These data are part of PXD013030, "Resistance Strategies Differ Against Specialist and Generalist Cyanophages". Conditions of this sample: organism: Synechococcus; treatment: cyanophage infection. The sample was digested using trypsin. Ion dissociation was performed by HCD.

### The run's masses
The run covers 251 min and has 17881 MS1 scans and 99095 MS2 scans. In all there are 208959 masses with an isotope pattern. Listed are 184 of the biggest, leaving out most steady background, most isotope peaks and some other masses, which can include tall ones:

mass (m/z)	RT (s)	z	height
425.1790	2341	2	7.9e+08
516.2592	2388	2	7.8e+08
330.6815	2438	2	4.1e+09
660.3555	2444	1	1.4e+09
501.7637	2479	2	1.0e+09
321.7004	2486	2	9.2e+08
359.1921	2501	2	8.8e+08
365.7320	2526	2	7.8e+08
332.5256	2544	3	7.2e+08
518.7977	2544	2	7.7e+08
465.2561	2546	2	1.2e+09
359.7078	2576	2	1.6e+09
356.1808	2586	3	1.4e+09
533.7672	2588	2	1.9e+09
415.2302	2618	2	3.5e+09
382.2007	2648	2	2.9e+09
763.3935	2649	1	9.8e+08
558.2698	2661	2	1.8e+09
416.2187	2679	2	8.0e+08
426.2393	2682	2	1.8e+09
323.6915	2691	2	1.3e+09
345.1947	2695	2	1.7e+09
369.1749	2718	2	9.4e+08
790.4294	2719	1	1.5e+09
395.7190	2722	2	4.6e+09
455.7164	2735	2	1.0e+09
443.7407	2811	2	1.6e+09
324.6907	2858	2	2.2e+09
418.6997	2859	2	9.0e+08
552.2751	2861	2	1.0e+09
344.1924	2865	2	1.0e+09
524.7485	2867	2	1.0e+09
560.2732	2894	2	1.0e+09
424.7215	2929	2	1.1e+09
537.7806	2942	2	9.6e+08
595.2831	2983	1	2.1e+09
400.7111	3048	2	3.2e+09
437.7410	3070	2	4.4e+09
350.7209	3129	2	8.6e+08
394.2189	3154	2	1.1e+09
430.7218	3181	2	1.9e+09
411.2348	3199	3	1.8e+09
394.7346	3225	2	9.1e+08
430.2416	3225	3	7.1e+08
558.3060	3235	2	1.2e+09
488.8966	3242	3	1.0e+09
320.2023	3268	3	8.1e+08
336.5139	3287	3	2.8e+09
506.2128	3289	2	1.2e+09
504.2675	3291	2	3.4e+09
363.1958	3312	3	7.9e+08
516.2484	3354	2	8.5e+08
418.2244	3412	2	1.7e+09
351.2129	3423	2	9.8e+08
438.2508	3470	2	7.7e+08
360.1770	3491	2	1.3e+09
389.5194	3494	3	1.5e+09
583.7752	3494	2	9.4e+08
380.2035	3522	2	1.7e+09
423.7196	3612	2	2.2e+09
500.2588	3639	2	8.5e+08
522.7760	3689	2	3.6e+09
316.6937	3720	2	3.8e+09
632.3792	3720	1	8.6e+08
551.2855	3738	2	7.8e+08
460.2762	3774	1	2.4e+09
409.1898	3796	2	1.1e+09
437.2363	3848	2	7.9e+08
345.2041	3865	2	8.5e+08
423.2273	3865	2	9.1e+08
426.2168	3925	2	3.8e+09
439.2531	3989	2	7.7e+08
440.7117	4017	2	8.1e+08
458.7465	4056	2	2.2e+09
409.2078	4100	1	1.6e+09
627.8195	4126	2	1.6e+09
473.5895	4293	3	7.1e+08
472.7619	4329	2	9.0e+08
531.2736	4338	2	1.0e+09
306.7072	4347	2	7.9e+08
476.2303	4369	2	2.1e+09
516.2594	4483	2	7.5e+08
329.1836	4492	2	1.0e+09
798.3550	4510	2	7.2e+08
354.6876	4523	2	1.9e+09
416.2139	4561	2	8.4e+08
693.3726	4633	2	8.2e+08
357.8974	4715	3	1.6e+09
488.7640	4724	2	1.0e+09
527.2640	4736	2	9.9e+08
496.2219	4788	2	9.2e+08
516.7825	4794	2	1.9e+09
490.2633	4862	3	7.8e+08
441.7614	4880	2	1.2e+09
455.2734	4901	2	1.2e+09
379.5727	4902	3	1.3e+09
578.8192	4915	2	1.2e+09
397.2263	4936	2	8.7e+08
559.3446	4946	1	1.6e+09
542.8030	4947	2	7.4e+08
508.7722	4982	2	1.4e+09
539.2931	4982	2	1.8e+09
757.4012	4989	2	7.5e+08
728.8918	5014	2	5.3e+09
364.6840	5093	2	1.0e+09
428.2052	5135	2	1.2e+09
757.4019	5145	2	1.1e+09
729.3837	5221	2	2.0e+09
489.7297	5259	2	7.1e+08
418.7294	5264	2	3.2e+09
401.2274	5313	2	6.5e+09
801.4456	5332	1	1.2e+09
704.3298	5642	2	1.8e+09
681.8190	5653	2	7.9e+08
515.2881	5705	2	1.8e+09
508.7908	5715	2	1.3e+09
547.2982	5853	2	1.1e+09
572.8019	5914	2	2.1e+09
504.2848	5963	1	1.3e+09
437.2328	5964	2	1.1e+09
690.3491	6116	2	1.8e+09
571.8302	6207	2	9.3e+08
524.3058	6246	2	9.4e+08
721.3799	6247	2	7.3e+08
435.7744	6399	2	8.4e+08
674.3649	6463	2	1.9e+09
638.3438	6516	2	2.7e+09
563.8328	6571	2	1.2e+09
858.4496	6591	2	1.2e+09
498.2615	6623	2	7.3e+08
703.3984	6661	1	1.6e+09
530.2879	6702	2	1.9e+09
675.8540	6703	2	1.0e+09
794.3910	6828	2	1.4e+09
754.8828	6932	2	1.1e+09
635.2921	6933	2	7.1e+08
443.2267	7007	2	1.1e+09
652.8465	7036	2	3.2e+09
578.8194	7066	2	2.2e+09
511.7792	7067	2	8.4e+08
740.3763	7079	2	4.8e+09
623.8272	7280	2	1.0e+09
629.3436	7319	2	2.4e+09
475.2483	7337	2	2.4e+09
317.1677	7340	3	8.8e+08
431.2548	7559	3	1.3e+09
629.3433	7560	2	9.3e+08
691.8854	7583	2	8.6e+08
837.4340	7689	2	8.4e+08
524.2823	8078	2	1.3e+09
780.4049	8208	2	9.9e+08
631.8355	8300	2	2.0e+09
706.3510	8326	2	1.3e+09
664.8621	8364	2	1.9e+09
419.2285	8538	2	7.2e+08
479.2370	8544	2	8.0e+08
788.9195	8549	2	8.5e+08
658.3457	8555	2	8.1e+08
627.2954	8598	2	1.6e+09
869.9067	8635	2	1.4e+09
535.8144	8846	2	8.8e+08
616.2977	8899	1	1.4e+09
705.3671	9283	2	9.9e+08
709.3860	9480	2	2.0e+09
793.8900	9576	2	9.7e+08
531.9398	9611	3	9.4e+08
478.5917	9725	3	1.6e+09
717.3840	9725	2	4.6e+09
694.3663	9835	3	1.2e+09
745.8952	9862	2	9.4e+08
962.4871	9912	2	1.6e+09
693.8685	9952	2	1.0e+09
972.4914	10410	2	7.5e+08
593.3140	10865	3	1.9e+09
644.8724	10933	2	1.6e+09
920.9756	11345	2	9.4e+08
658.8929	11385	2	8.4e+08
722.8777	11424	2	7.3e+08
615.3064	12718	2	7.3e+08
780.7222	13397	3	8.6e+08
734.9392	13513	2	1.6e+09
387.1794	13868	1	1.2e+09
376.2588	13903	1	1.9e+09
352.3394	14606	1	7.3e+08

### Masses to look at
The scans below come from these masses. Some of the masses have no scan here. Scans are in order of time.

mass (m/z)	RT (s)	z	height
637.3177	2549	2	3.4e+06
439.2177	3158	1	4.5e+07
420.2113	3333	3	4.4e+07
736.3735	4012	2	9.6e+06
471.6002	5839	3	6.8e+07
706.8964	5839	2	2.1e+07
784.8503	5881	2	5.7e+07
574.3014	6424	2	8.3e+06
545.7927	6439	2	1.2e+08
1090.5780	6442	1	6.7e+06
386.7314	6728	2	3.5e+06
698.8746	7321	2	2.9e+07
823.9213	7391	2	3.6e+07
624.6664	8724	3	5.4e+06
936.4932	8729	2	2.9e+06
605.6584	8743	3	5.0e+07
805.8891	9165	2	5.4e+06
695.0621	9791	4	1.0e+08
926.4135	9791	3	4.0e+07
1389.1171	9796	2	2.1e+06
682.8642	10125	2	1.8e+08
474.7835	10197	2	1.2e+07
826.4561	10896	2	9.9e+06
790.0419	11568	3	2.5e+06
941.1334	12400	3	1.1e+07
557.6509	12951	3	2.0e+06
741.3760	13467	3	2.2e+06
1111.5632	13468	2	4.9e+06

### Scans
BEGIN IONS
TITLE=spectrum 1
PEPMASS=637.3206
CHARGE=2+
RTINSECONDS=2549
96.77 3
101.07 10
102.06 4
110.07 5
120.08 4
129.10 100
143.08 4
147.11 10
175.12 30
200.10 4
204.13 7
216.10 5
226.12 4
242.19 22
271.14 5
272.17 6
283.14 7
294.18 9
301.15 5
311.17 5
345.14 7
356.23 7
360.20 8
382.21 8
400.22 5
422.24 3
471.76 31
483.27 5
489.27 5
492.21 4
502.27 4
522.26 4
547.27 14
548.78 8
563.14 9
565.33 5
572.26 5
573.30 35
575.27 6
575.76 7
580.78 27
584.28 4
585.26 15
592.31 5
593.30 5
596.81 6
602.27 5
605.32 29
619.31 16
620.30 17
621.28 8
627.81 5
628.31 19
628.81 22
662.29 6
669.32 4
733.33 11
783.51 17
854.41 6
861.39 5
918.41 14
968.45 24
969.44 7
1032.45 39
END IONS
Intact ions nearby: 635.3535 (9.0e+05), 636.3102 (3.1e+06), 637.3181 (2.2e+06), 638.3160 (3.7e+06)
Identified fragments: 175.12 y1 +R; 272.17 y2 +P; 547.27 y5 +GM[Oxidation]A; 662.29 y6 +D; 733.33 y7 +A; 861.39 y8 +Q; 918.41 y9 +G; 1032.45 y10 +N; 580.78 y11++ +K; 242.19 b2 +IK; 356.23 b3 +N; 483.27 y5-CH4SO; 854.41 y9-CH4SO; 968.45 y10-CH4SO; 548.78 y11-CH4SO++; 572.26 y11-NH3++; 605.32 precursor-CH4SO++; 628.31 precursor-H2O++; 628.81 precursor-NH3++; 101.07 immonium Q
Assignment: IKNGQADGM[Oxidation]APR
Probability correct: 99%

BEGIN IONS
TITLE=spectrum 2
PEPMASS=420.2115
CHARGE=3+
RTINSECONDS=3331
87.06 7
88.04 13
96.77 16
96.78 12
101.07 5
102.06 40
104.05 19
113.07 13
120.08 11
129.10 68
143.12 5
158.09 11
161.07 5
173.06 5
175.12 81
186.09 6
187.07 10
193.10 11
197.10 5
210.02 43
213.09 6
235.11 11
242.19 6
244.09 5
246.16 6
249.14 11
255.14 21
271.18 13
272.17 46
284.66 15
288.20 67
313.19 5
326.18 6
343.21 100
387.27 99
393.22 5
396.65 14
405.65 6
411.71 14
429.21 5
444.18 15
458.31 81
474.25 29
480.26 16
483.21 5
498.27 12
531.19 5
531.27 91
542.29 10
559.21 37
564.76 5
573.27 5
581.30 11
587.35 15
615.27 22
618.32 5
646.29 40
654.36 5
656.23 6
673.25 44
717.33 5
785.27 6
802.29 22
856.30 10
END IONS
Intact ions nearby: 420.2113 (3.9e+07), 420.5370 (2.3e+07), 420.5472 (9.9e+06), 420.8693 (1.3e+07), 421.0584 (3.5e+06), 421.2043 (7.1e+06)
Compared with scan 1, the neutral mass is about 15.01 Da lighter. Recurring here: that scan's b2, y1 and y2. Moved by the same mass, divided by the ion's charge: scan 1's y11++ to 573.27.
Identified fragments: 175.12 y1 +R; 272.17 y2 +P; 343.21 y3 +A; 474.25 y4 +M; 531.27 y5 +G; 646.29 y6 +D; 717.33 y7 +A; 573.27 y11++; 242.19 b2 +IK; 542.29 b5 +N[Deamidated]GQ; 158.09 y1-NH3; 255.14 y2-NH3; 326.18 y3-NH3; 244.09 int. ADG; 429.21 int. KN[Deamidated]GQ; 88.04 immonium D; 101.07 immonium Q; 104.05 immonium M
Assignment: IKN[Deamidated]GQADGMAPR
Probability correct: 95%

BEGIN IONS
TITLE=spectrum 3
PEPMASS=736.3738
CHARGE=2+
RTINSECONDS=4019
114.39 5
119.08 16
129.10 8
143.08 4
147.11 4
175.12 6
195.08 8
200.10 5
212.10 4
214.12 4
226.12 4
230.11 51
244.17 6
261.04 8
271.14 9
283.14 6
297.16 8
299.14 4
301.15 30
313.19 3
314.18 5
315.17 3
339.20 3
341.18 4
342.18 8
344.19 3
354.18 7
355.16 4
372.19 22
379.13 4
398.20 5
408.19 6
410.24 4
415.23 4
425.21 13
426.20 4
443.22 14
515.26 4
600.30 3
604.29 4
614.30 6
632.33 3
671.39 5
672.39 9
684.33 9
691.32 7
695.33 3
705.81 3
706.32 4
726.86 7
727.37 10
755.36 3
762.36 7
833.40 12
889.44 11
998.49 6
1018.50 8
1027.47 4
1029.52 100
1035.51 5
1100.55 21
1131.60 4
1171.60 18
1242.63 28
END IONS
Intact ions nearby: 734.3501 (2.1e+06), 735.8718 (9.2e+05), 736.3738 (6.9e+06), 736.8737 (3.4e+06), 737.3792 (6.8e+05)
Identified fragments: 147.11 y1 +K; 604.29 y5; 691.32 y6 +S; 762.36 y7 +A; 833.40 y8 +A; 1029.52 y10 +PV; 515.26 y10++; 1100.55 y11 +A; 1171.60 y12 +A; 1242.63 y13 +A; 230.11 b2 +TQ; 301.15 b3 +A; 372.19 b4 +A; 443.22 b5 +A; 129.10 y1-H2O; 212.10 b2-H2O; 283.14 b3-H2O; 354.18 b4-H2O; 355.16 b4-NH3; 425.21 b5-H2O; 426.20 b5-NH3; 344.19 a4; 415.23 a5; 727.37 precursor-H2O++; 143.08 int. AA; 200.10 int. QA; 214.12 int. AAA; 271.14 int. QAA; 339.20 int. AAPV; 342.18 int. QAAA
Assignment: TQAAAPVAASAEEQK
Probability correct: 99%

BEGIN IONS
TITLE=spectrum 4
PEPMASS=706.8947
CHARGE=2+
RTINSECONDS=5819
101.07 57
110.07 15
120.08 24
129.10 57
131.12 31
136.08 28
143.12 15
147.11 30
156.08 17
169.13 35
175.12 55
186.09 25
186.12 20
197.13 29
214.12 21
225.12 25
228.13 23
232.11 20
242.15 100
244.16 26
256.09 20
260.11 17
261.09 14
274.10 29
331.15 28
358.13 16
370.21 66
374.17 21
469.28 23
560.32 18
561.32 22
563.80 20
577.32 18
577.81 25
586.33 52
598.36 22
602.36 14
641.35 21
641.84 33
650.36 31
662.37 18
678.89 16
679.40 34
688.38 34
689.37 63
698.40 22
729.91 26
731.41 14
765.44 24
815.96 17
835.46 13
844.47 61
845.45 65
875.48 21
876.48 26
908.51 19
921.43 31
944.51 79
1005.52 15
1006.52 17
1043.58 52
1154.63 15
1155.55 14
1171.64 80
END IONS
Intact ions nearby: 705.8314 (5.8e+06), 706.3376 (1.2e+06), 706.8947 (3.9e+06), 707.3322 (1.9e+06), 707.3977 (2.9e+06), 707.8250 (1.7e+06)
Identified fragments: 147.11 y1 +K; 602.36 y5; 731.41 y6 +E; 845.45 y7 +N; 944.51 y8 +V; 1043.58 y9 +V; 1171.64 y10 +Q; 586.33 y10++; 650.36 y11++ +Q; 242.15 b2 +IQ; 370.21 b3 +Q; 469.28 b4 +V; 129.10 y1-H2O; 1154.63 y10-NH3; 577.32 y10-H2O++; 577.81 y10-NH3++; 641.35 y11-H2O++; 641.84 y11-NH3++; 225.12 b2-NH3; 560.32 b10-H2O++; 186.12 int. VN-CO; 214.12 int. VN; 228.13 int. QV; 101.07 immonium Q
Assignment: IQQVVNELRGEK
Probability correct: 99%

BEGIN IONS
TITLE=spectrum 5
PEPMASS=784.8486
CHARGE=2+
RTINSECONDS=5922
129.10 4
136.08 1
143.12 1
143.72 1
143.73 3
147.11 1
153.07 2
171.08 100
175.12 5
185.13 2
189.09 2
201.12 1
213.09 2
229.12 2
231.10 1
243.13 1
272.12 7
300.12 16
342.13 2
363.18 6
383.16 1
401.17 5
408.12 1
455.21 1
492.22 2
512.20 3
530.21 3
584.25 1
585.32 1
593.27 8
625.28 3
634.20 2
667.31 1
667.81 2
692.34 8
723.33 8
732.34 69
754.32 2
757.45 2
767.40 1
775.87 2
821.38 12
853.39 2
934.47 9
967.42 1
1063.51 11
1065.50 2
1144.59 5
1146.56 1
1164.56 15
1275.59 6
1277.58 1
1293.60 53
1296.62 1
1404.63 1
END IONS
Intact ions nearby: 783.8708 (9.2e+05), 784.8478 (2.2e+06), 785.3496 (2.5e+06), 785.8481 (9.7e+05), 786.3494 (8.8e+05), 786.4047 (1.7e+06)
Identified fragments: none
Assignment: unassigned

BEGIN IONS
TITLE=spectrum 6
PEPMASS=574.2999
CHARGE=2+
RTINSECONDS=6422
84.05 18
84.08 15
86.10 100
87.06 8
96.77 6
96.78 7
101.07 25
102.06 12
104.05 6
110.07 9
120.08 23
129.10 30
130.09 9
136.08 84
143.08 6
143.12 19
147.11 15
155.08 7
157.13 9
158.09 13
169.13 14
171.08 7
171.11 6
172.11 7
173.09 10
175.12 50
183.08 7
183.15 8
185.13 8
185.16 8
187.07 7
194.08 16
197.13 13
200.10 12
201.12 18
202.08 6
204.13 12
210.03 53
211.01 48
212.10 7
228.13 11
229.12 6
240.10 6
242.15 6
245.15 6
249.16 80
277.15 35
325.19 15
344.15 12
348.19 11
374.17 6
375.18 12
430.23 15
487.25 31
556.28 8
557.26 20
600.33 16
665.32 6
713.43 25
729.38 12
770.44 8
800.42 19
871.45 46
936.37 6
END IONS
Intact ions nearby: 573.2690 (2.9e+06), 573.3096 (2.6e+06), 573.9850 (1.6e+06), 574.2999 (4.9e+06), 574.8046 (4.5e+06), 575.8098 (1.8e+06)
Identified fragments: 147.11 y1 +K; 430.23 y3 +PE[Carbamidomethyl]; 487.25 y4 +G; 600.33 y5 +L; 729.38 y6 +E; 800.42 y7 +A; 871.45 y8 +A; 277.15 b2 +YL; 348.19 b3 +A; 129.10 y1-H2O; 130.09 y1-NH3; 249.16 a2; 143.08 int. AA; 143.12 int. LG-CO; 155.08 int. GP; 157.13 int. LA-CO; 171.11 int. LG; 185.13 int. LA; 84.05 immonium E-H2O; 84.08 immonium K-NH3; 86.10 immonium L/I; 102.06 immonium E; 136.08 immonium Y
Assignment: YLAAELGPE[Carbamidomethyl]K
Probability correct: 40%

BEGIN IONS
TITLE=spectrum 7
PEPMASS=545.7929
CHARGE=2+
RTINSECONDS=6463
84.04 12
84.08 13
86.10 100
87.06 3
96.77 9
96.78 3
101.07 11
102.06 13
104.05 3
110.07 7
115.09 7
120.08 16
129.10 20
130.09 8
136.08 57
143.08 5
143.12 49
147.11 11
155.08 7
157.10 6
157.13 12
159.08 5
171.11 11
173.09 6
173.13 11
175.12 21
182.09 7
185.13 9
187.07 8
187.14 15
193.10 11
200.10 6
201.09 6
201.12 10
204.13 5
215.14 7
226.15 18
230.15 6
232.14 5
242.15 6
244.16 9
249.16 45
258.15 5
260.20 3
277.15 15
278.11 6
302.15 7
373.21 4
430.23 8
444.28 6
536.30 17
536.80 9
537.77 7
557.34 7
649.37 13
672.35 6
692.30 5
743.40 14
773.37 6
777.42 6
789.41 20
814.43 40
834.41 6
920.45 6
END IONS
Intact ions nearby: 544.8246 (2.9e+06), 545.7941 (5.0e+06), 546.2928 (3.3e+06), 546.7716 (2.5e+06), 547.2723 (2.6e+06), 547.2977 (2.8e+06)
Identified fragments: 147.11 y1 +K; 373.21 y3 +PE; 430.23 y4 +G; 672.35 y6 +EL; 743.40 y7 +A; 814.43 y8 +A; 277.15 b2 +YL; 129.10 y1-H2O; 130.09 y1-NH3; 258.15 y2-H2O; 249.16 a2; 84.04 immonium E-H2O; 84.08 immonium K-NH3; 86.10 immonium L/I; 102.06 immonium E; 136.08 immonium Y
Assignment: YLAAELGPEK
Probability correct: 99%

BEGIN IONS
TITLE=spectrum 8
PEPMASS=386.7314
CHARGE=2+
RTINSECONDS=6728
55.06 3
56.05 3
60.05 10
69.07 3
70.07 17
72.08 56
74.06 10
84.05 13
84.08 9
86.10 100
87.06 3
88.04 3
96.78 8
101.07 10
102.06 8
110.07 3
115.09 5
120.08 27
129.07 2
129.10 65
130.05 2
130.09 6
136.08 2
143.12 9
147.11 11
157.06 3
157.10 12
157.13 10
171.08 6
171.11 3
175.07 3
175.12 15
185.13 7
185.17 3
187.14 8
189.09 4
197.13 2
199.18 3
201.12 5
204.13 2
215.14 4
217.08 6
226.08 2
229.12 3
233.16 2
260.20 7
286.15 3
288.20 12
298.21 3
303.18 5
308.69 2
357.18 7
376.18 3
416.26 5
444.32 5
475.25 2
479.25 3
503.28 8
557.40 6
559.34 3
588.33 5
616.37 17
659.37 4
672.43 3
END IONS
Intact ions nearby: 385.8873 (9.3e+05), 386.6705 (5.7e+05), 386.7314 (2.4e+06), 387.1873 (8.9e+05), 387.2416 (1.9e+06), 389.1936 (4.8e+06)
Identified fragments: 147.11 y1 +K; 376.18 y3 +ND; 475.25 y4 +V; 588.33 y5 +I; 659.37 y6 +A; 185.13 b2 +LA; 298.21 b3 +I; 129.10 y1-H2O; 130.09 y1-NH3; 157.13 a2; 72.08 immonium V; 84.08 immonium K-NH3; 86.10 immonium L/I; 87.06 immonium N; 88.04 immonium D
Assignment: LAIVNDK
Probability correct: 70%

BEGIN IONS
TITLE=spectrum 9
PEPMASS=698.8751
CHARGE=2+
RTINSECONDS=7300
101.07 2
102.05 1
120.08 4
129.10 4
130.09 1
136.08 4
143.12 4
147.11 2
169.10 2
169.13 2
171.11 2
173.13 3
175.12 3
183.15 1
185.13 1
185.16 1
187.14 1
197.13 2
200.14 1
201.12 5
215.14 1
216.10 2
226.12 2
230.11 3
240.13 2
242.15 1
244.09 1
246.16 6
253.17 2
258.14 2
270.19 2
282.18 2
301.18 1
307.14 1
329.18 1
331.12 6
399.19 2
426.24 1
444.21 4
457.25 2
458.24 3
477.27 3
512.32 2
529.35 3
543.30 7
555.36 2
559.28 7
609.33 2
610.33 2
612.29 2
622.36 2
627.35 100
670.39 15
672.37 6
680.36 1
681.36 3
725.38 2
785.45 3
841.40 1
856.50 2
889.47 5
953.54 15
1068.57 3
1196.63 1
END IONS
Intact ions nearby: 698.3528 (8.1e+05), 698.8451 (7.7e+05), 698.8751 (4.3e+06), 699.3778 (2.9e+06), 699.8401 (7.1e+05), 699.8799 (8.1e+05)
Identified fragments: 175.12 y1 +R; 246.16 y2 +A; 458.24 y4 +PD; 559.28 y5 +T; 672.37 y6 +I; 785.45 y7 +L; 856.50 y8 +A; 953.54 y9 +P; 477.27 y9++; 1068.57 y10 +D; 1196.63 y12 +GA; 201.12 b2 +IS; 258.14 b3 +G; 329.18 b4 +A; 444.21 b5 +D; 725.38 b8 +PAL; 240.13 b3-H2O; 173.13 a2; 301.18 a4; 216.10 int. SGA; 244.09 int. GAD; 282.18 int. PAL; 331.12 int. SGAD
Assignment: ISGADPALITPDAR
Probability correct: 99%

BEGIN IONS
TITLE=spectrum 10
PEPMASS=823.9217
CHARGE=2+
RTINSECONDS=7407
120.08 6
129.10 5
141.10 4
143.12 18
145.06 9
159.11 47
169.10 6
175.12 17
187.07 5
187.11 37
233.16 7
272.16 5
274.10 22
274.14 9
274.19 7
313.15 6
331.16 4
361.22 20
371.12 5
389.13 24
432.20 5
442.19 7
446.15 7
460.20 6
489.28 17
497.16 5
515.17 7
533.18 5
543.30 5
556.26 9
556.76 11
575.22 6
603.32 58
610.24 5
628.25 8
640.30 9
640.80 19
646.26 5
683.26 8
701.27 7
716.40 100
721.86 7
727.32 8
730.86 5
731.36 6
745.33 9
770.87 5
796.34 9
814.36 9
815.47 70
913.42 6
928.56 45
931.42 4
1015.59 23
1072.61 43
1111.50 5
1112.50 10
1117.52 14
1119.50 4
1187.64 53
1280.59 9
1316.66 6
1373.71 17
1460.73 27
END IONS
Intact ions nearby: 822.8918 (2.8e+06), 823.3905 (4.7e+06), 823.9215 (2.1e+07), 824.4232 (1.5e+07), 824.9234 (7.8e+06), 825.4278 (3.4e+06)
Identified fragments: 175.12 y1 +R; 274.19 y2 +V; 361.22 y3 +S; 489.28 y4 +Q; 603.32 y5 +N; 716.40 y6 +L; 815.47 y7 +V; 928.56 y8 +L; 1015.59 y9 +S; 1072.61 y10 +G; 1187.64 y11 +D; 1373.71 y13 +GE; 1460.73 y14 +S; 730.86 y14++; 187.11 b2 +SV; 274.14 b3 +S; 331.16 b4 +G; 460.20 b5 +E; 575.22 b6 +D; 721.86 y14-H2O++; 169.10 b2-H2O; 313.15 b4-H2O; 442.19 b5-H2O; 701.27 b8-H2O; 814.36 b9-H2O; 913.42 b10-H2O; 159.11 a2; 432.20 a5; 145.06 int. SG; 187.07 int. GE; 274.10 int. SGE; 389.13 int. SGED; 731.36 y14++ iso1
Assignment: SVSGEDGSLVLNQSVR
Probability correct: 99%

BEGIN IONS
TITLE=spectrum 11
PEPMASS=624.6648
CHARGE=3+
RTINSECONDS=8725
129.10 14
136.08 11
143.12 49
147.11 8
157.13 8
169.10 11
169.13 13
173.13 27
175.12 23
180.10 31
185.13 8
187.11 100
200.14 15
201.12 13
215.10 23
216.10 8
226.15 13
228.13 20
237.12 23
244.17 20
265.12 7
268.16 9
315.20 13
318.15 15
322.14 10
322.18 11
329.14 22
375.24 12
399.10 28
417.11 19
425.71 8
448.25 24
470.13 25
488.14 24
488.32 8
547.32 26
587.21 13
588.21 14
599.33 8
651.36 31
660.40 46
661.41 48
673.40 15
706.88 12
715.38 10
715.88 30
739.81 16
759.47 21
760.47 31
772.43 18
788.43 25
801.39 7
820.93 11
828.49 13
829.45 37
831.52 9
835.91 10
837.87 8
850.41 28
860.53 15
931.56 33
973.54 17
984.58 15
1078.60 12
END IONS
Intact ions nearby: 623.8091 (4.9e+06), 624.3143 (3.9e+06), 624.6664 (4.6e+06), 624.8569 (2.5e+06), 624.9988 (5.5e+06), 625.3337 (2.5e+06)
Identified fragments: 175.12 y1 +R; 375.24 y3 +TV; 488.32 y4 +I; 673.40 y6 +GQ; 788.43 y7 +D; 973.54 y8 +K[Carbamidomethyl]; 651.36 y11++ +SQL; 715.88 y12++ +E; 772.43 y13++ +L; 829.45 y14++ +N; 215.10 b2 +DV; 329.14 b3 +N; 599.33 y10-NH3++; 706.88 y12-H2O++; 820.93 y14-NH3++; 187.11 a2
Assignment: DVNLESQLK[Carbamidomethyl]DGQITVR
Probability correct: 90%

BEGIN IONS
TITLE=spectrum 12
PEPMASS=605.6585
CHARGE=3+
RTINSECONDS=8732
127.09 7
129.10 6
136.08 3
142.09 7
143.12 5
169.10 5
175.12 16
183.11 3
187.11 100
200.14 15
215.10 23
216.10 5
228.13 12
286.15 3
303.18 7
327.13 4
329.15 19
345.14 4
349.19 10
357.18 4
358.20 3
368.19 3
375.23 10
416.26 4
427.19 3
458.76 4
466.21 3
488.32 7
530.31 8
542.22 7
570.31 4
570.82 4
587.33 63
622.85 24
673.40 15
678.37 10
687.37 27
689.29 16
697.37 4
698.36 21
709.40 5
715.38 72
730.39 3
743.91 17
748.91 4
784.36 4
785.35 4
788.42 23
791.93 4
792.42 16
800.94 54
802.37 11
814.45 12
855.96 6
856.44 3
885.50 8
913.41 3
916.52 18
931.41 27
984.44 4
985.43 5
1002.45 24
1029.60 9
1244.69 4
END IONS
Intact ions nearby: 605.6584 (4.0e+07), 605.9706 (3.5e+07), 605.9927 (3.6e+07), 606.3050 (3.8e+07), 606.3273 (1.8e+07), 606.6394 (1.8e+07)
Compared with scan 11, this peptide measures about 57.02 Da lighter. The peaks in common include scan 11's b2, b3, y1, y3, y4, y6 and y7. Moved by the same mass, divided by the ion's charge: that scan's y8 to 916.52, y11++ to 622.85, y12++ to 687.37, y13++ to 743.91, y14++ to 800.94.
Identified fragments: 175.12 y1 +R; 375.23 y3 +TV; 488.32 y4 +I; 673.40 y6 +GQ; 788.42 y7 +D; 916.52 y8 +K; 458.76 y8++; 1029.60 y9 +L; 1244.69 y11 +SQ; 622.85 y11++; 687.37 y12++ +E; 743.91 y13++ +L; 800.94 y14++ +N; 215.10 b2 +DV; 329.15 b3 +N; 570.82 y10-NH3++; 678.37 y12-H2O++; 791.93 y14-H2O++; 792.42 y14-NH3++; 187.11 a2; 200.14 int. NL-CO; 216.10 int. SQ; 228.13 int. NL; 357.18 int. NLE
Assignment: DVNLESQLKDGQITVR
Probability correct: 99%
Another precursor seems to contribute: FPSQNDLEAVQGNIQR, 3+, precursor 605.97. Ions: 303.18 y2; 416.26 y3; 530.31 y4; 587.33 y5; 689.29 b6; 715.38 y6; 814.45 y7; 931.41 b8; 1002.45 b9

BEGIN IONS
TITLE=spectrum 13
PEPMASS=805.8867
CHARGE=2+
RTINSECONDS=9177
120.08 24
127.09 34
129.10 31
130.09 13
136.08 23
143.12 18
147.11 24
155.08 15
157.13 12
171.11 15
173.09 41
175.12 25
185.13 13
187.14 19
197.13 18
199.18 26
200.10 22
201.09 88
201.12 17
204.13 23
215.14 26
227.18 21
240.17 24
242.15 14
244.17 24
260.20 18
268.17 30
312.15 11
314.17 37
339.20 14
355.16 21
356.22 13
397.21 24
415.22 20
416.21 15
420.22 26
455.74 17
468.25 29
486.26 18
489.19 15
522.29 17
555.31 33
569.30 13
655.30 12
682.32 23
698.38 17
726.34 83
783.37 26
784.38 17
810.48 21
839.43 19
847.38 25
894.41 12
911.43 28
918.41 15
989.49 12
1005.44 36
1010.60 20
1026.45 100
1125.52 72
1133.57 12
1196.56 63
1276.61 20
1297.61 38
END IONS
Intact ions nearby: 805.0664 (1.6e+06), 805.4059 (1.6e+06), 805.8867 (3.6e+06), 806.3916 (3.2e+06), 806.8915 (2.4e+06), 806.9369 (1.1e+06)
Identified fragments: 147.11 y1 +K; 260.20 y2 +L; 522.29 y4 +FD; 682.32 y5 +C[Carbamidomethyl]; 783.37 y6 +T; 911.43 y7 +Q; 1026.45 y8 +D; 1125.52 y9 +V; 1196.56 y10 +A; 1297.61 y11 +T; 201.09 b2 +AE; 314.17 b3 +L; 415.22 b4 +T; 486.26 b5 +A; 129.10 y1-H2O; 130.09 y1-NH3; 894.41 y7-NH3; 397.21 b4-H2O; 468.25 b5-H2O; 173.09 a2; 143.12 int. AV-CO; 171.11 int. AV; 187.14 int. LT-CO; 197.13 int. LT-H2O; 215.14 int. LT; 120.08 immonium F
Assignment: AELTAVDQTC[Carbamidomethyl]FDLK
Probability correct: 99%

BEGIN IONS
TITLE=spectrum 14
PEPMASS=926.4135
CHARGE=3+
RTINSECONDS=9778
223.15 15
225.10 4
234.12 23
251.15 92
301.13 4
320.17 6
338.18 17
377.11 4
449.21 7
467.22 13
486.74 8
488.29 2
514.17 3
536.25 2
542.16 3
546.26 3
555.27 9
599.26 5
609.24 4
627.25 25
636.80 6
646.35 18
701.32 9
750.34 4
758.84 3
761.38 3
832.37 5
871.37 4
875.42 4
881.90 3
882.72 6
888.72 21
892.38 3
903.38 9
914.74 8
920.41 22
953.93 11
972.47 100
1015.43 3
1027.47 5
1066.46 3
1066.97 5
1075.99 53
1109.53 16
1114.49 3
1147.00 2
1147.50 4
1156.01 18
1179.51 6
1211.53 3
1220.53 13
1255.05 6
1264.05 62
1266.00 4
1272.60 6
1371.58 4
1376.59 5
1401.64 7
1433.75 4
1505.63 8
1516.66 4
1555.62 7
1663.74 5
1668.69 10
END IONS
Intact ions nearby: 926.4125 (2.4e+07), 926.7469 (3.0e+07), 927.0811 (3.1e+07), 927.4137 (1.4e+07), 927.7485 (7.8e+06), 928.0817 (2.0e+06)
Identified fragments: 646.35 y6; 761.38 y7 +D; 875.42 y8 +N; 972.47 y9 +P; 486.74 y9++; 1109.53 y10 +H; 555.27 y10++; 1272.60 y11 +Y; 636.80 y11++; 1401.64 y12 +E; 701.32 y12++; 1516.66 y13 +D; 758.84 y13++; 1663.74 y14 +F; 832.37 y14++; 881.90 y15++ +V; 953.93 y17++ +GS; 1027.47 y18++ +F; 1075.99 y19++ +P; 1156.01 y20++ +C[Carbamidomethyl]; 1220.53 y21++ +E; 1264.05 y22++ +S; 888.72 y23+++ +H; 251.15 b2 +LH; 338.18 b3 +S; 467.22 b4 +E; 627.25 b5 +C[Carbamidomethyl]; 871.37 b7 +PF; 1015.43 b9 +GS; 1114.49 b10 +V; 1376.59 b12 +FD; 1505.63 b13 +E; 1668.69 b14 +Y; 903.38 b15++ +H; 546.26 y10-H2O++; 1147.00 y20-H2O++; 1147.50 y20-NH3++; 1211.53 y21-H2O++; 1255.05 y22-H2O++; 320.17 b3-H2O; 449.21 b4-H2O; 609.24 b5-H2O; 223.15 a2; 599.26 a5; 920.41 precursor-H2O+++; 225.10 int. HS; 301.13 int. YH; 377.11 int. SEC[Carbamidomethyl]; 514.17 int. HSEC[Carbamidomethyl]
Assignment: LHSEC[Carbamidomethyl]PFGSVFDEYHPNDSAALER
Probability correct: 99%

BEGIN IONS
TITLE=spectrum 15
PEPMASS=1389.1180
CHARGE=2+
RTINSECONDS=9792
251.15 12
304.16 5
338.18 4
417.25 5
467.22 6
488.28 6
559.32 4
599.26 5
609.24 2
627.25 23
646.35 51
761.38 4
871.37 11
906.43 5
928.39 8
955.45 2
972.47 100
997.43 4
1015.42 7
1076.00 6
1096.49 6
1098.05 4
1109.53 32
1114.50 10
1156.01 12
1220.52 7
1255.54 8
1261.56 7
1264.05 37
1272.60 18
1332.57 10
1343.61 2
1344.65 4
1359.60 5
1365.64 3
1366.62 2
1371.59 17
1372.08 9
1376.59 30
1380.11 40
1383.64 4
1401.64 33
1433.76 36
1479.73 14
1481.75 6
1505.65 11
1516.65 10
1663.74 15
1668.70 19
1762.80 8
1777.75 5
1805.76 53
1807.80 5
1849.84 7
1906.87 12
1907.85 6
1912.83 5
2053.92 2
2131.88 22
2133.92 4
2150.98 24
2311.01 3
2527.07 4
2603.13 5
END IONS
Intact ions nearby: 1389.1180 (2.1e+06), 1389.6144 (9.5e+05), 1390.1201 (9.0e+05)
Same neutral mass as scan 14, in a different charge state and at about the same time. Shared peaks include that scan's y11, y12, y13, y14, y19++, y20++, y21++ and y22++.
Identified fragments: 304.16 y2 +ER; 417.25 y3 +L; 488.28 y4 +A; 559.32 y5 +A; 646.35 y6 +S; 761.38 y7 +D; 972.47 y9 +PN; 1109.53 y10 +H; 1272.60 y11 +Y; 1401.64 y12 +E; 1516.65 y13 +D; 1663.74 y14 +F; 1762.80 y15 +V; 1849.84 y16 +S; 1906.87 y17 +G; 2053.92 y18 +F; 2150.98 y19 +P; 1076.00 y19++; 2311.01 y20 +C[Carbamidomethyl]; 1156.01 y20++; 1220.52 y21++ +E; 2527.07 y22 +S; 1264.05 y22++; 1332.57 y23++ +H; 251.15 b2 +LH; 338.18 b3 +S; 467.22 b4 +E; 627.25 b5 +C[Carbamidomethyl]; 871.37 b7 +PF; 928.39 b8 +G; 1015.42 b9 +S; 1114.50 b10 +V; 1261.56 b11 +F; 1376.59 b12 +D; 1505.65 b13 +E; 1668.70 b14 +Y; 1805.76 b15 +H; 2131.88 b18 +PND; 2603.13 b23; 955.45 y9-NH3; 1383.64 y12-H2O; 2133.92 y19-NH3; 1255.54 y22-NH3++; 609.24 b5-H2O; 997.43 b9-H2O; 1096.49 b10-H2O; 599.26 a5; 1777.75 a15; 1380.11 precursor-H2O++
Assignment: LHSEC[Carbamidomethyl]PFGSVFDEYHPNDSAALER
Probability correct: 99%

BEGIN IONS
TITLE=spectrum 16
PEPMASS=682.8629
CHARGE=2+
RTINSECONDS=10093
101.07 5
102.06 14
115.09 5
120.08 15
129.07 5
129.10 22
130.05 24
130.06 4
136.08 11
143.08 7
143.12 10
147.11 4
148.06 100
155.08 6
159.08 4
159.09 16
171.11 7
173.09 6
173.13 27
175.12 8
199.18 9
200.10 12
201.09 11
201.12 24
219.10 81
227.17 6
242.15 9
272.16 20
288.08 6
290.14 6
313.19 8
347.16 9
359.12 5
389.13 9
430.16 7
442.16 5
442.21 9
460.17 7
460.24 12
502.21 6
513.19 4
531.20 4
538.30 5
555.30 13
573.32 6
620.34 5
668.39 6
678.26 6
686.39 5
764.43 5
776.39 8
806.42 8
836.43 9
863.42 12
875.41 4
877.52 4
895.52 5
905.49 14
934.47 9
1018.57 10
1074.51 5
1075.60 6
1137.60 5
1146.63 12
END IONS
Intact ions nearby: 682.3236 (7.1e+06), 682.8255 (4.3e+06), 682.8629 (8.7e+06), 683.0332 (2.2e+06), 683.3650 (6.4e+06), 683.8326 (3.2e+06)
Identified fragments: 148.06 y1 +E; 219.10 y2 +A; 290.14 y3 +A; 347.16 y4 +G; 460.24 y5 +L; 620.34 b6; 806.42 b7 +W; 905.49 b8 +V; 1018.57 b9 +L; 1075.60 b10 +G; 538.30 b10++; 1146.63 b11 +A; 130.05 y1-H2O; 201.09 y2-H2O; 101.07 int. GA-CO; 115.09 int. AA-CO; 129.07 int. GA; 143.08 int. AA; 143.12 int. LG-CO; 159.08 int. SA; 171.11 int. LG; 200.10 int. GAA; 242.15 int. LGA; 313.19 int. LGAA; 102.06 immonium E; 136.08 immonium Y; 159.09 immonium W
Assignment: LKGYSAWVLGAAE
Probability correct: 99%

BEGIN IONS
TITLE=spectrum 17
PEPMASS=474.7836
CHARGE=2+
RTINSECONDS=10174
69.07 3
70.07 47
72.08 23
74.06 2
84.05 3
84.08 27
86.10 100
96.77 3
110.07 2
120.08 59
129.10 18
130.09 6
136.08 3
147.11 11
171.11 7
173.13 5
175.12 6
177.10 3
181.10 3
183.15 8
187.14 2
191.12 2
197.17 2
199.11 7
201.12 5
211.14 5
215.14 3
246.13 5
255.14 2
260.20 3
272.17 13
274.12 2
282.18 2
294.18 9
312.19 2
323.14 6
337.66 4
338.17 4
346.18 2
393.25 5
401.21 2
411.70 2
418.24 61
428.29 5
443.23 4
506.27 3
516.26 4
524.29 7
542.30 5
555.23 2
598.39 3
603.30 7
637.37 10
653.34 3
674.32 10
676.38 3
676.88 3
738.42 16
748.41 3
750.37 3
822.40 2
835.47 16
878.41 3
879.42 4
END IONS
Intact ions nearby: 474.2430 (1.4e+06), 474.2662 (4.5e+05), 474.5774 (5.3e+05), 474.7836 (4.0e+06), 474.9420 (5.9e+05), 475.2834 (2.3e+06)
Identified fragments: 147.11 y1 +K; 294.18 y2 +F; 393.25 y3 +V; 524.29 y4 +M; 637.37 y5 +L; 738.42 y6 +T; 835.47 y7 +P; 418.24 y7++; 211.14 b2 +IP; 312.19 b3 +T; 129.10 y1-H2O; 130.09 y1-NH3; 183.15 a2; 171.11 int. PT-CO; 181.10 int. PT-H2O; 187.14 int. TL-CO; 199.11 int. PT; 215.14 int. TL; 346.18 int. TLM; 443.23 int. PTLM; 542.30 int. PTLMV; 70.07 immonium P; 72.08 immonium V; 74.06 immonium T; 84.08 immonium K-NH3; 86.10 immonium L/I; 120.08 immonium F
Assignment: IPTLMVFK
Probability correct: 99%

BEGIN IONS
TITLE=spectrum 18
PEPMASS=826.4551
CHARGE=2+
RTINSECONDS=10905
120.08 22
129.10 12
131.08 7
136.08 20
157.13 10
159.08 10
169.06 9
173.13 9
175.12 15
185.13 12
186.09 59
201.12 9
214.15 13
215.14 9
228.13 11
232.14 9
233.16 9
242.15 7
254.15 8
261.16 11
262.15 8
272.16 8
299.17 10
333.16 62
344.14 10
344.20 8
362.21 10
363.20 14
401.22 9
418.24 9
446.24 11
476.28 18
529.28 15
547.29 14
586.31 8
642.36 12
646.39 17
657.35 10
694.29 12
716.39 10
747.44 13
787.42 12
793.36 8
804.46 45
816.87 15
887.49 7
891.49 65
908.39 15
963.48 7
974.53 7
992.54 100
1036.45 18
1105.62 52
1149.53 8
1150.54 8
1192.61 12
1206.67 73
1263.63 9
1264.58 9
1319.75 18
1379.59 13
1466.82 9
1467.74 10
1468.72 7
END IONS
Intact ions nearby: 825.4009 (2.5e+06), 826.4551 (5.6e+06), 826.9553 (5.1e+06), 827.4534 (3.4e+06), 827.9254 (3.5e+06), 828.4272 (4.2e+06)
Identified fragments: 175.12 y1 +R; 262.15 y2 +S; 363.20 y3 +T; 476.28 y4 +L; 646.39 y6 +GI; 747.44 y7 +T; 804.46 y8 +G; 891.49 y9 +S; 992.54 y10 +T; 1105.62 y11 +L; 1206.67 y12 +T; 1319.75 y13 +L; 1466.82 y14 +F; 186.09 b2 +GQ; 333.16 b3 +F; 446.24 b4 +L; 547.29 b5 +T; 787.42 y8-NH3; 974.53 y10-H2O; 169.06 b2-NH3; 529.28 b5-H2O; 642.36 b6-H2O; 418.24 a4; 131.08 int. GT-CO; 159.08 int. GT; 215.14 int. LT; 233.16 int. FL-CO; 254.15 int. TGI-H2O; 261.16 int. FL; 272.16 int. TGI; 344.20 int. FLT-H2O; 362.21 int. FLT; 120.08 immonium F
Assignment: GQFLTLTSGTGILTSR
Probability correct: 99%

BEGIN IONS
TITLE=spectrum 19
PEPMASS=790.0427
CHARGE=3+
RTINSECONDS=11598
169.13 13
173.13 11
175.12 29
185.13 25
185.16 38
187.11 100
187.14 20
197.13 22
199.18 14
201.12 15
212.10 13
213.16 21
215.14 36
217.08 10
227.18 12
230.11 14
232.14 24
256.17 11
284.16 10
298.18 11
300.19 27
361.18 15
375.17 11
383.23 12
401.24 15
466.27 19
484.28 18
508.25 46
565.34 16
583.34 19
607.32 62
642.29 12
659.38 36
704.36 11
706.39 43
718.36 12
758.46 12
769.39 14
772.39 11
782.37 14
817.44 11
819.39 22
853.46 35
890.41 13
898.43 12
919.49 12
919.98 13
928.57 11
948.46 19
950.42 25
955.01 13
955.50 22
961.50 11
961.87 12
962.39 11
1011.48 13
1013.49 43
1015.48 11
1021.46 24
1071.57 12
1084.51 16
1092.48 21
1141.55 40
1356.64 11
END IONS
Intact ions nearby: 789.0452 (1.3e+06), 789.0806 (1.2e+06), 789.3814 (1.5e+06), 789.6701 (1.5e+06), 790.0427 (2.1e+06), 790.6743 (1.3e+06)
Identified fragments: 704.36 y6; 819.39 y7 +D; 950.42 y8 +M; 1021.46 y9 +A; 1092.48 y10 +A; 185.13 b2 +AL; 256.17 b3 +A; 961.50 b9
Assignment: ALAPSC[Carbamidomethyl]LTFVSEAAMDNDIQSK
Probability correct: 90%
Another precursor seems to contribute: IVGYDAYTQSQGAC[Carbamidomethyl]FVVFEGR, 3+, precursor 789.71. Ions: 175.12 y1; 213.16 b2; 232.14 y2; 361.18 y3; 508.25 y4; 607.32 y5; 706.39 y6; 782.37 b7; 853.46 y7; 1011.48 b9; 1013.49 y8; 1141.55 y10; 1356.64 y12

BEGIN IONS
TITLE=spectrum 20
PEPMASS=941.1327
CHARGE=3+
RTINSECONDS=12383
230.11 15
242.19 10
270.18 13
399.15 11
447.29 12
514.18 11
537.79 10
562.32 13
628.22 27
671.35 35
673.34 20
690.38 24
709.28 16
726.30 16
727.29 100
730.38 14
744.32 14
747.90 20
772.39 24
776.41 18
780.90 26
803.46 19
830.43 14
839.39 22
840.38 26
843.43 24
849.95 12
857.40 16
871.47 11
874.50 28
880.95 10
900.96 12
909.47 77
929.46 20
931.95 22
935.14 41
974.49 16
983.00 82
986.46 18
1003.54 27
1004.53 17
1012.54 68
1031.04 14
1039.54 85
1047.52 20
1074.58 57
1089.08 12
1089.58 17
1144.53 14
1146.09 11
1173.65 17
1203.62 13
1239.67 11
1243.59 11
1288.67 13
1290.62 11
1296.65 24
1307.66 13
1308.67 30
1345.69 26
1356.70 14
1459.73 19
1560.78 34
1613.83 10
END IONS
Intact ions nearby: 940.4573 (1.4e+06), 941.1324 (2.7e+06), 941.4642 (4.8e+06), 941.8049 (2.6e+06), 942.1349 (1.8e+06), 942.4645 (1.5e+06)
Identified fragments: 447.29 y4; 562.32 y5 +D; 690.38 y6 +Q; 803.46 y7 +I; 874.50 y8 +A; 1003.54 y9 +E; 1074.58 y10 +A; 537.79 y10++; 1173.65 y11 +V; 1288.67 y12 +D; 1345.69 y13 +G; 1459.73 y14 +N; 730.38 y14++; 1560.78 y15 +T; 780.90 y15++; 830.43 y16++ +V; 880.95 y17++ +T; 909.47 y18++ +G; 983.00 y19++ +F; 1039.54 y20++ +L; 1089.08 y21++ +V; 1146.09 y22++ +N; 1203.62 y23++ +D; 1296.65 y25++ +GE; 230.11 b2 +QT; 744.32 b7; 857.40 b8 +L; 772.39 y15-NH3++; 900.96 y18-NH3++; 974.49 y19-NH3++; 1031.04 y20-NH3++; 399.15 b4-NH3; 514.18 b5-NH3; 628.22 b6-NH3; 726.30 b7-H2O; 727.29 b7-NH3; 839.39 b8-H2O; 840.38 b8-NH3; 986.46 b9-H2O; 1144.53 b11-H2O; 1243.59 b12-H2O; 935.14 precursor-H2O+++; 1089.58 y21++ iso1
Assignment: QTGEDNVLFGTVTNGDVAEAIQDATKK
Probability correct: 99%

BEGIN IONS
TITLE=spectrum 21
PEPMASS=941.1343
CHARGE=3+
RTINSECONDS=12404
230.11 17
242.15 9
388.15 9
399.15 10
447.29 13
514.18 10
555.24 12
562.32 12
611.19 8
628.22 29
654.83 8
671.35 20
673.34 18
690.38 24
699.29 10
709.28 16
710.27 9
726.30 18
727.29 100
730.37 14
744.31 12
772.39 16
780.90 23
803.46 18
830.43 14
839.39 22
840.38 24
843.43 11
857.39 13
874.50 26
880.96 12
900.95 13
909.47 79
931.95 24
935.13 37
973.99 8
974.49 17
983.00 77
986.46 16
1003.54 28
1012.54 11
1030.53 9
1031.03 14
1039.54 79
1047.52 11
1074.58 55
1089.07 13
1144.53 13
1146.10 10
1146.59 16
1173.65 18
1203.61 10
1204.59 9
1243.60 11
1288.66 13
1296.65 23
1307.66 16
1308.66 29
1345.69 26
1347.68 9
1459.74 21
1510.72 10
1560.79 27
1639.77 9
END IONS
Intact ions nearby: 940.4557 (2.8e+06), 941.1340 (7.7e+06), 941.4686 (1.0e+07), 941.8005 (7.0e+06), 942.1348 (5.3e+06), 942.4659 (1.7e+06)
The same precursor as scan 20 and at about the same time. The peaks in common include that scan's y17++, y18++, y19++, y20++, y21++, y22++, y23++ and y25++.
Identified fragments: 447.29 y4; 562.32 y5 +D; 690.38 y6 +Q; 803.46 y7 +I; 874.50 y8 +A; 1003.54 y9 +E; 1074.58 y10 +A; 1173.65 y11 +V; 1288.66 y12 +D; 1345.69 y13 +G; 1459.74 y14 +N; 730.37 y14++; 1560.79 y15 +T; 780.90 y15++; 830.43 y16++ +V; 880.96 y17++ +T; 909.47 y18++ +G; 983.00 y19++ +F; 1039.54 y20++ +L; 1089.07 y21++ +V; 1146.10 y22++ +N; 1203.61 y23++ +D; 1296.65 y25++ +GE; 230.11 b2 +QT; 744.31 b7; 857.39 b8 +L; 772.39 y15-NH3++; 900.95 y18-NH3++; 973.99 y19-H2O++; 974.49 y19-NH3++; 1030.53 y20-H2O++; 1031.03 y20-NH3++; 399.15 b4-NH3; 514.18 b5-NH3; 628.22 b6-NH3; 726.30 b7-H2O; 727.29 b7-NH3; 839.39 b8-H2O; 840.38 b8-NH3; 986.46 b9-H2O; 1144.53 b11-H2O; 1243.60 b12-H2O; 935.13 precursor-H2O+++; 242.15 int. IQ; 388.15 int. TNGD; 1146.59 y22++ iso1
Assignment: QTGEDNVLFGTVTNGDVAEAIQDATKK
Probability correct: 99%

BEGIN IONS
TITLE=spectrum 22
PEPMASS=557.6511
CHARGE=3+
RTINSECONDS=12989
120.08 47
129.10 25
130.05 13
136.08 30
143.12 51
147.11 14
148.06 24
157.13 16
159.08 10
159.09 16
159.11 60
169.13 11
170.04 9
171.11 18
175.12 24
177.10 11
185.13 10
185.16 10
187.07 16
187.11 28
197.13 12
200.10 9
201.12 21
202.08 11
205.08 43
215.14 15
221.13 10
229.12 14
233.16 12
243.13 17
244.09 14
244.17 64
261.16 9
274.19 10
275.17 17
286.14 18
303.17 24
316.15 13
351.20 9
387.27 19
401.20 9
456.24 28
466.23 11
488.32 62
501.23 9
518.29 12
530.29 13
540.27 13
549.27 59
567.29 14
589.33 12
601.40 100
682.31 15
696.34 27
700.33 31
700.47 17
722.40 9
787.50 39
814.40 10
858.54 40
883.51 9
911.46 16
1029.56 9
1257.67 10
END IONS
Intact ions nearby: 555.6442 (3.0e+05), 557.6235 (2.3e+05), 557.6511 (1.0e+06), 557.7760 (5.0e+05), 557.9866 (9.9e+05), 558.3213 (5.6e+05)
Identified fragments: 175.12 y1 +R; 274.19 y2 +V; 387.27 y3 +L; 488.32 y4 +T; 601.40 y5 +I; 700.47 y6 +V; 787.50 y7 +S; 858.54 y8 +A; 187.11 b2 +SV; 501.23 b5 +DQA; 700.33 b7 +QA; 682.31 b7-H2O; 159.11 a2
Assignment: SVDQAQALASVITLVR
Probability correct: 99%

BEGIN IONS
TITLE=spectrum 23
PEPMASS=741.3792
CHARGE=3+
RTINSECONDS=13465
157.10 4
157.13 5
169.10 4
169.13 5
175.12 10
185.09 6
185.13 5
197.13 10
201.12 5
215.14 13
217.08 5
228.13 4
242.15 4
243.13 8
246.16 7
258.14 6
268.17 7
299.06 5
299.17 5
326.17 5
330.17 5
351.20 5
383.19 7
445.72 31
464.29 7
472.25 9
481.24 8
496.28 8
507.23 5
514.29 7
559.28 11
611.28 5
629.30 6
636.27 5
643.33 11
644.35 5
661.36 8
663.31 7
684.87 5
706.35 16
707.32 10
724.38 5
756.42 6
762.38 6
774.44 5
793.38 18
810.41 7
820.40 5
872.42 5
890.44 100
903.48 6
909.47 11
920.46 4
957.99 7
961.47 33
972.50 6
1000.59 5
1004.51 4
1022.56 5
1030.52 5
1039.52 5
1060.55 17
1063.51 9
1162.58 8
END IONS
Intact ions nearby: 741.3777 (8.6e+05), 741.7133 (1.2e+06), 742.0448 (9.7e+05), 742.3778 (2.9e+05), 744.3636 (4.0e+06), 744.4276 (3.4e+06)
Identified fragments: 175.12 y1 +R; 246.16 y2 +A; 472.25 y4 +PE; 559.28 y5 +S; 706.35 y6 +F; 793.38 y7 +S; 890.44 y8 +P; 445.72 y8++; 961.47 y9 +A; 481.24 y9++; 1060.55 y10 +V; 243.13 b2 +EL; 514.29 b5 +TGL; 661.36 b6 +F; 774.44 b7 +L; 903.48 b8 +E; 1063.51 b9 +C[Carbamidomethyl]; 1162.58 b10 +V; 872.42 y8-H2O; 326.17 b3-H2O; 383.19 b4-H2O; 496.28 b5-H2O; 215.14 a2; 157.10 int. PS-CO; 169.10 int. AP; 185.09 int. PS; 268.17 int. VAP
Assignment: ELTGLFLEC[Carbamidomethyl]VVAPSFSPEAR
Probability correct: 99%

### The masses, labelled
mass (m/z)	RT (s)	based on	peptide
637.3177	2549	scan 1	IKNGQADGM[Oxidation]APR
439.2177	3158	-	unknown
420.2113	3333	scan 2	IKN[Deamidated]GQADGMAPR
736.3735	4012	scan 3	TQAAAPVAASAEEQK
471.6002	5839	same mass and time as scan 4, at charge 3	IQQVVNELRGEK
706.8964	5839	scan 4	IQQVVNELRGEK
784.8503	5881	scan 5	unknown
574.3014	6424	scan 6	YLAAELGPE[Carbamidomethyl]K (only a guess)
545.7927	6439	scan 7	YLAAELGPEK
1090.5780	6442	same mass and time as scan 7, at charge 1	YLAAELGPEK
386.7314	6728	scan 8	LAIVNDK (uncertain)
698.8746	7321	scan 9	ISGADPALITPDAR
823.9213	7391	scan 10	SVSGEDGSLVLNQSVR
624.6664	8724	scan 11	DVNLESQLK[Carbamidomethyl]DGQITVR
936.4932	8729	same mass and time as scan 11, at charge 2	DVNLESQLK[Carbamidomethyl]DGQITVR
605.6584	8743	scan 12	DVNLESQLKDGQITVR
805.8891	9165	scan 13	AELTAVDQTC[Carbamidomethyl]FDLK
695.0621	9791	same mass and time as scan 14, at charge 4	LHSEC[Carbamidomethyl]PFGSVFDEYHPNDSAALER
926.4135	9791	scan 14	LHSEC[Carbamidomethyl]PFGSVFDEYHPNDSAALER
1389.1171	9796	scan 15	LHSEC[Carbamidomethyl]PFGSVFDEYHPNDSAALER
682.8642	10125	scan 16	LKGYSAWVLGAAE
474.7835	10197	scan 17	IPTLMVFK
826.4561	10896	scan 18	GQFLTLTSGTGILTSR
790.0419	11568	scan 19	ALAPSC[Carbamidomethyl]LTFVSEAAMDNDIQSK
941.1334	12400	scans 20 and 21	QTGEDNVLFGTVTNGDVAEAIQDATKK
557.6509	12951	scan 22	SVDQAQALASVITLVR
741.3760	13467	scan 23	ELTGLFLEC[Carbamidomethyl]VVAPSFSPEAR
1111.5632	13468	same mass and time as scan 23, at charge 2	ELTGLFLEC[Carbamidomethyl]VVAPSFSPEAR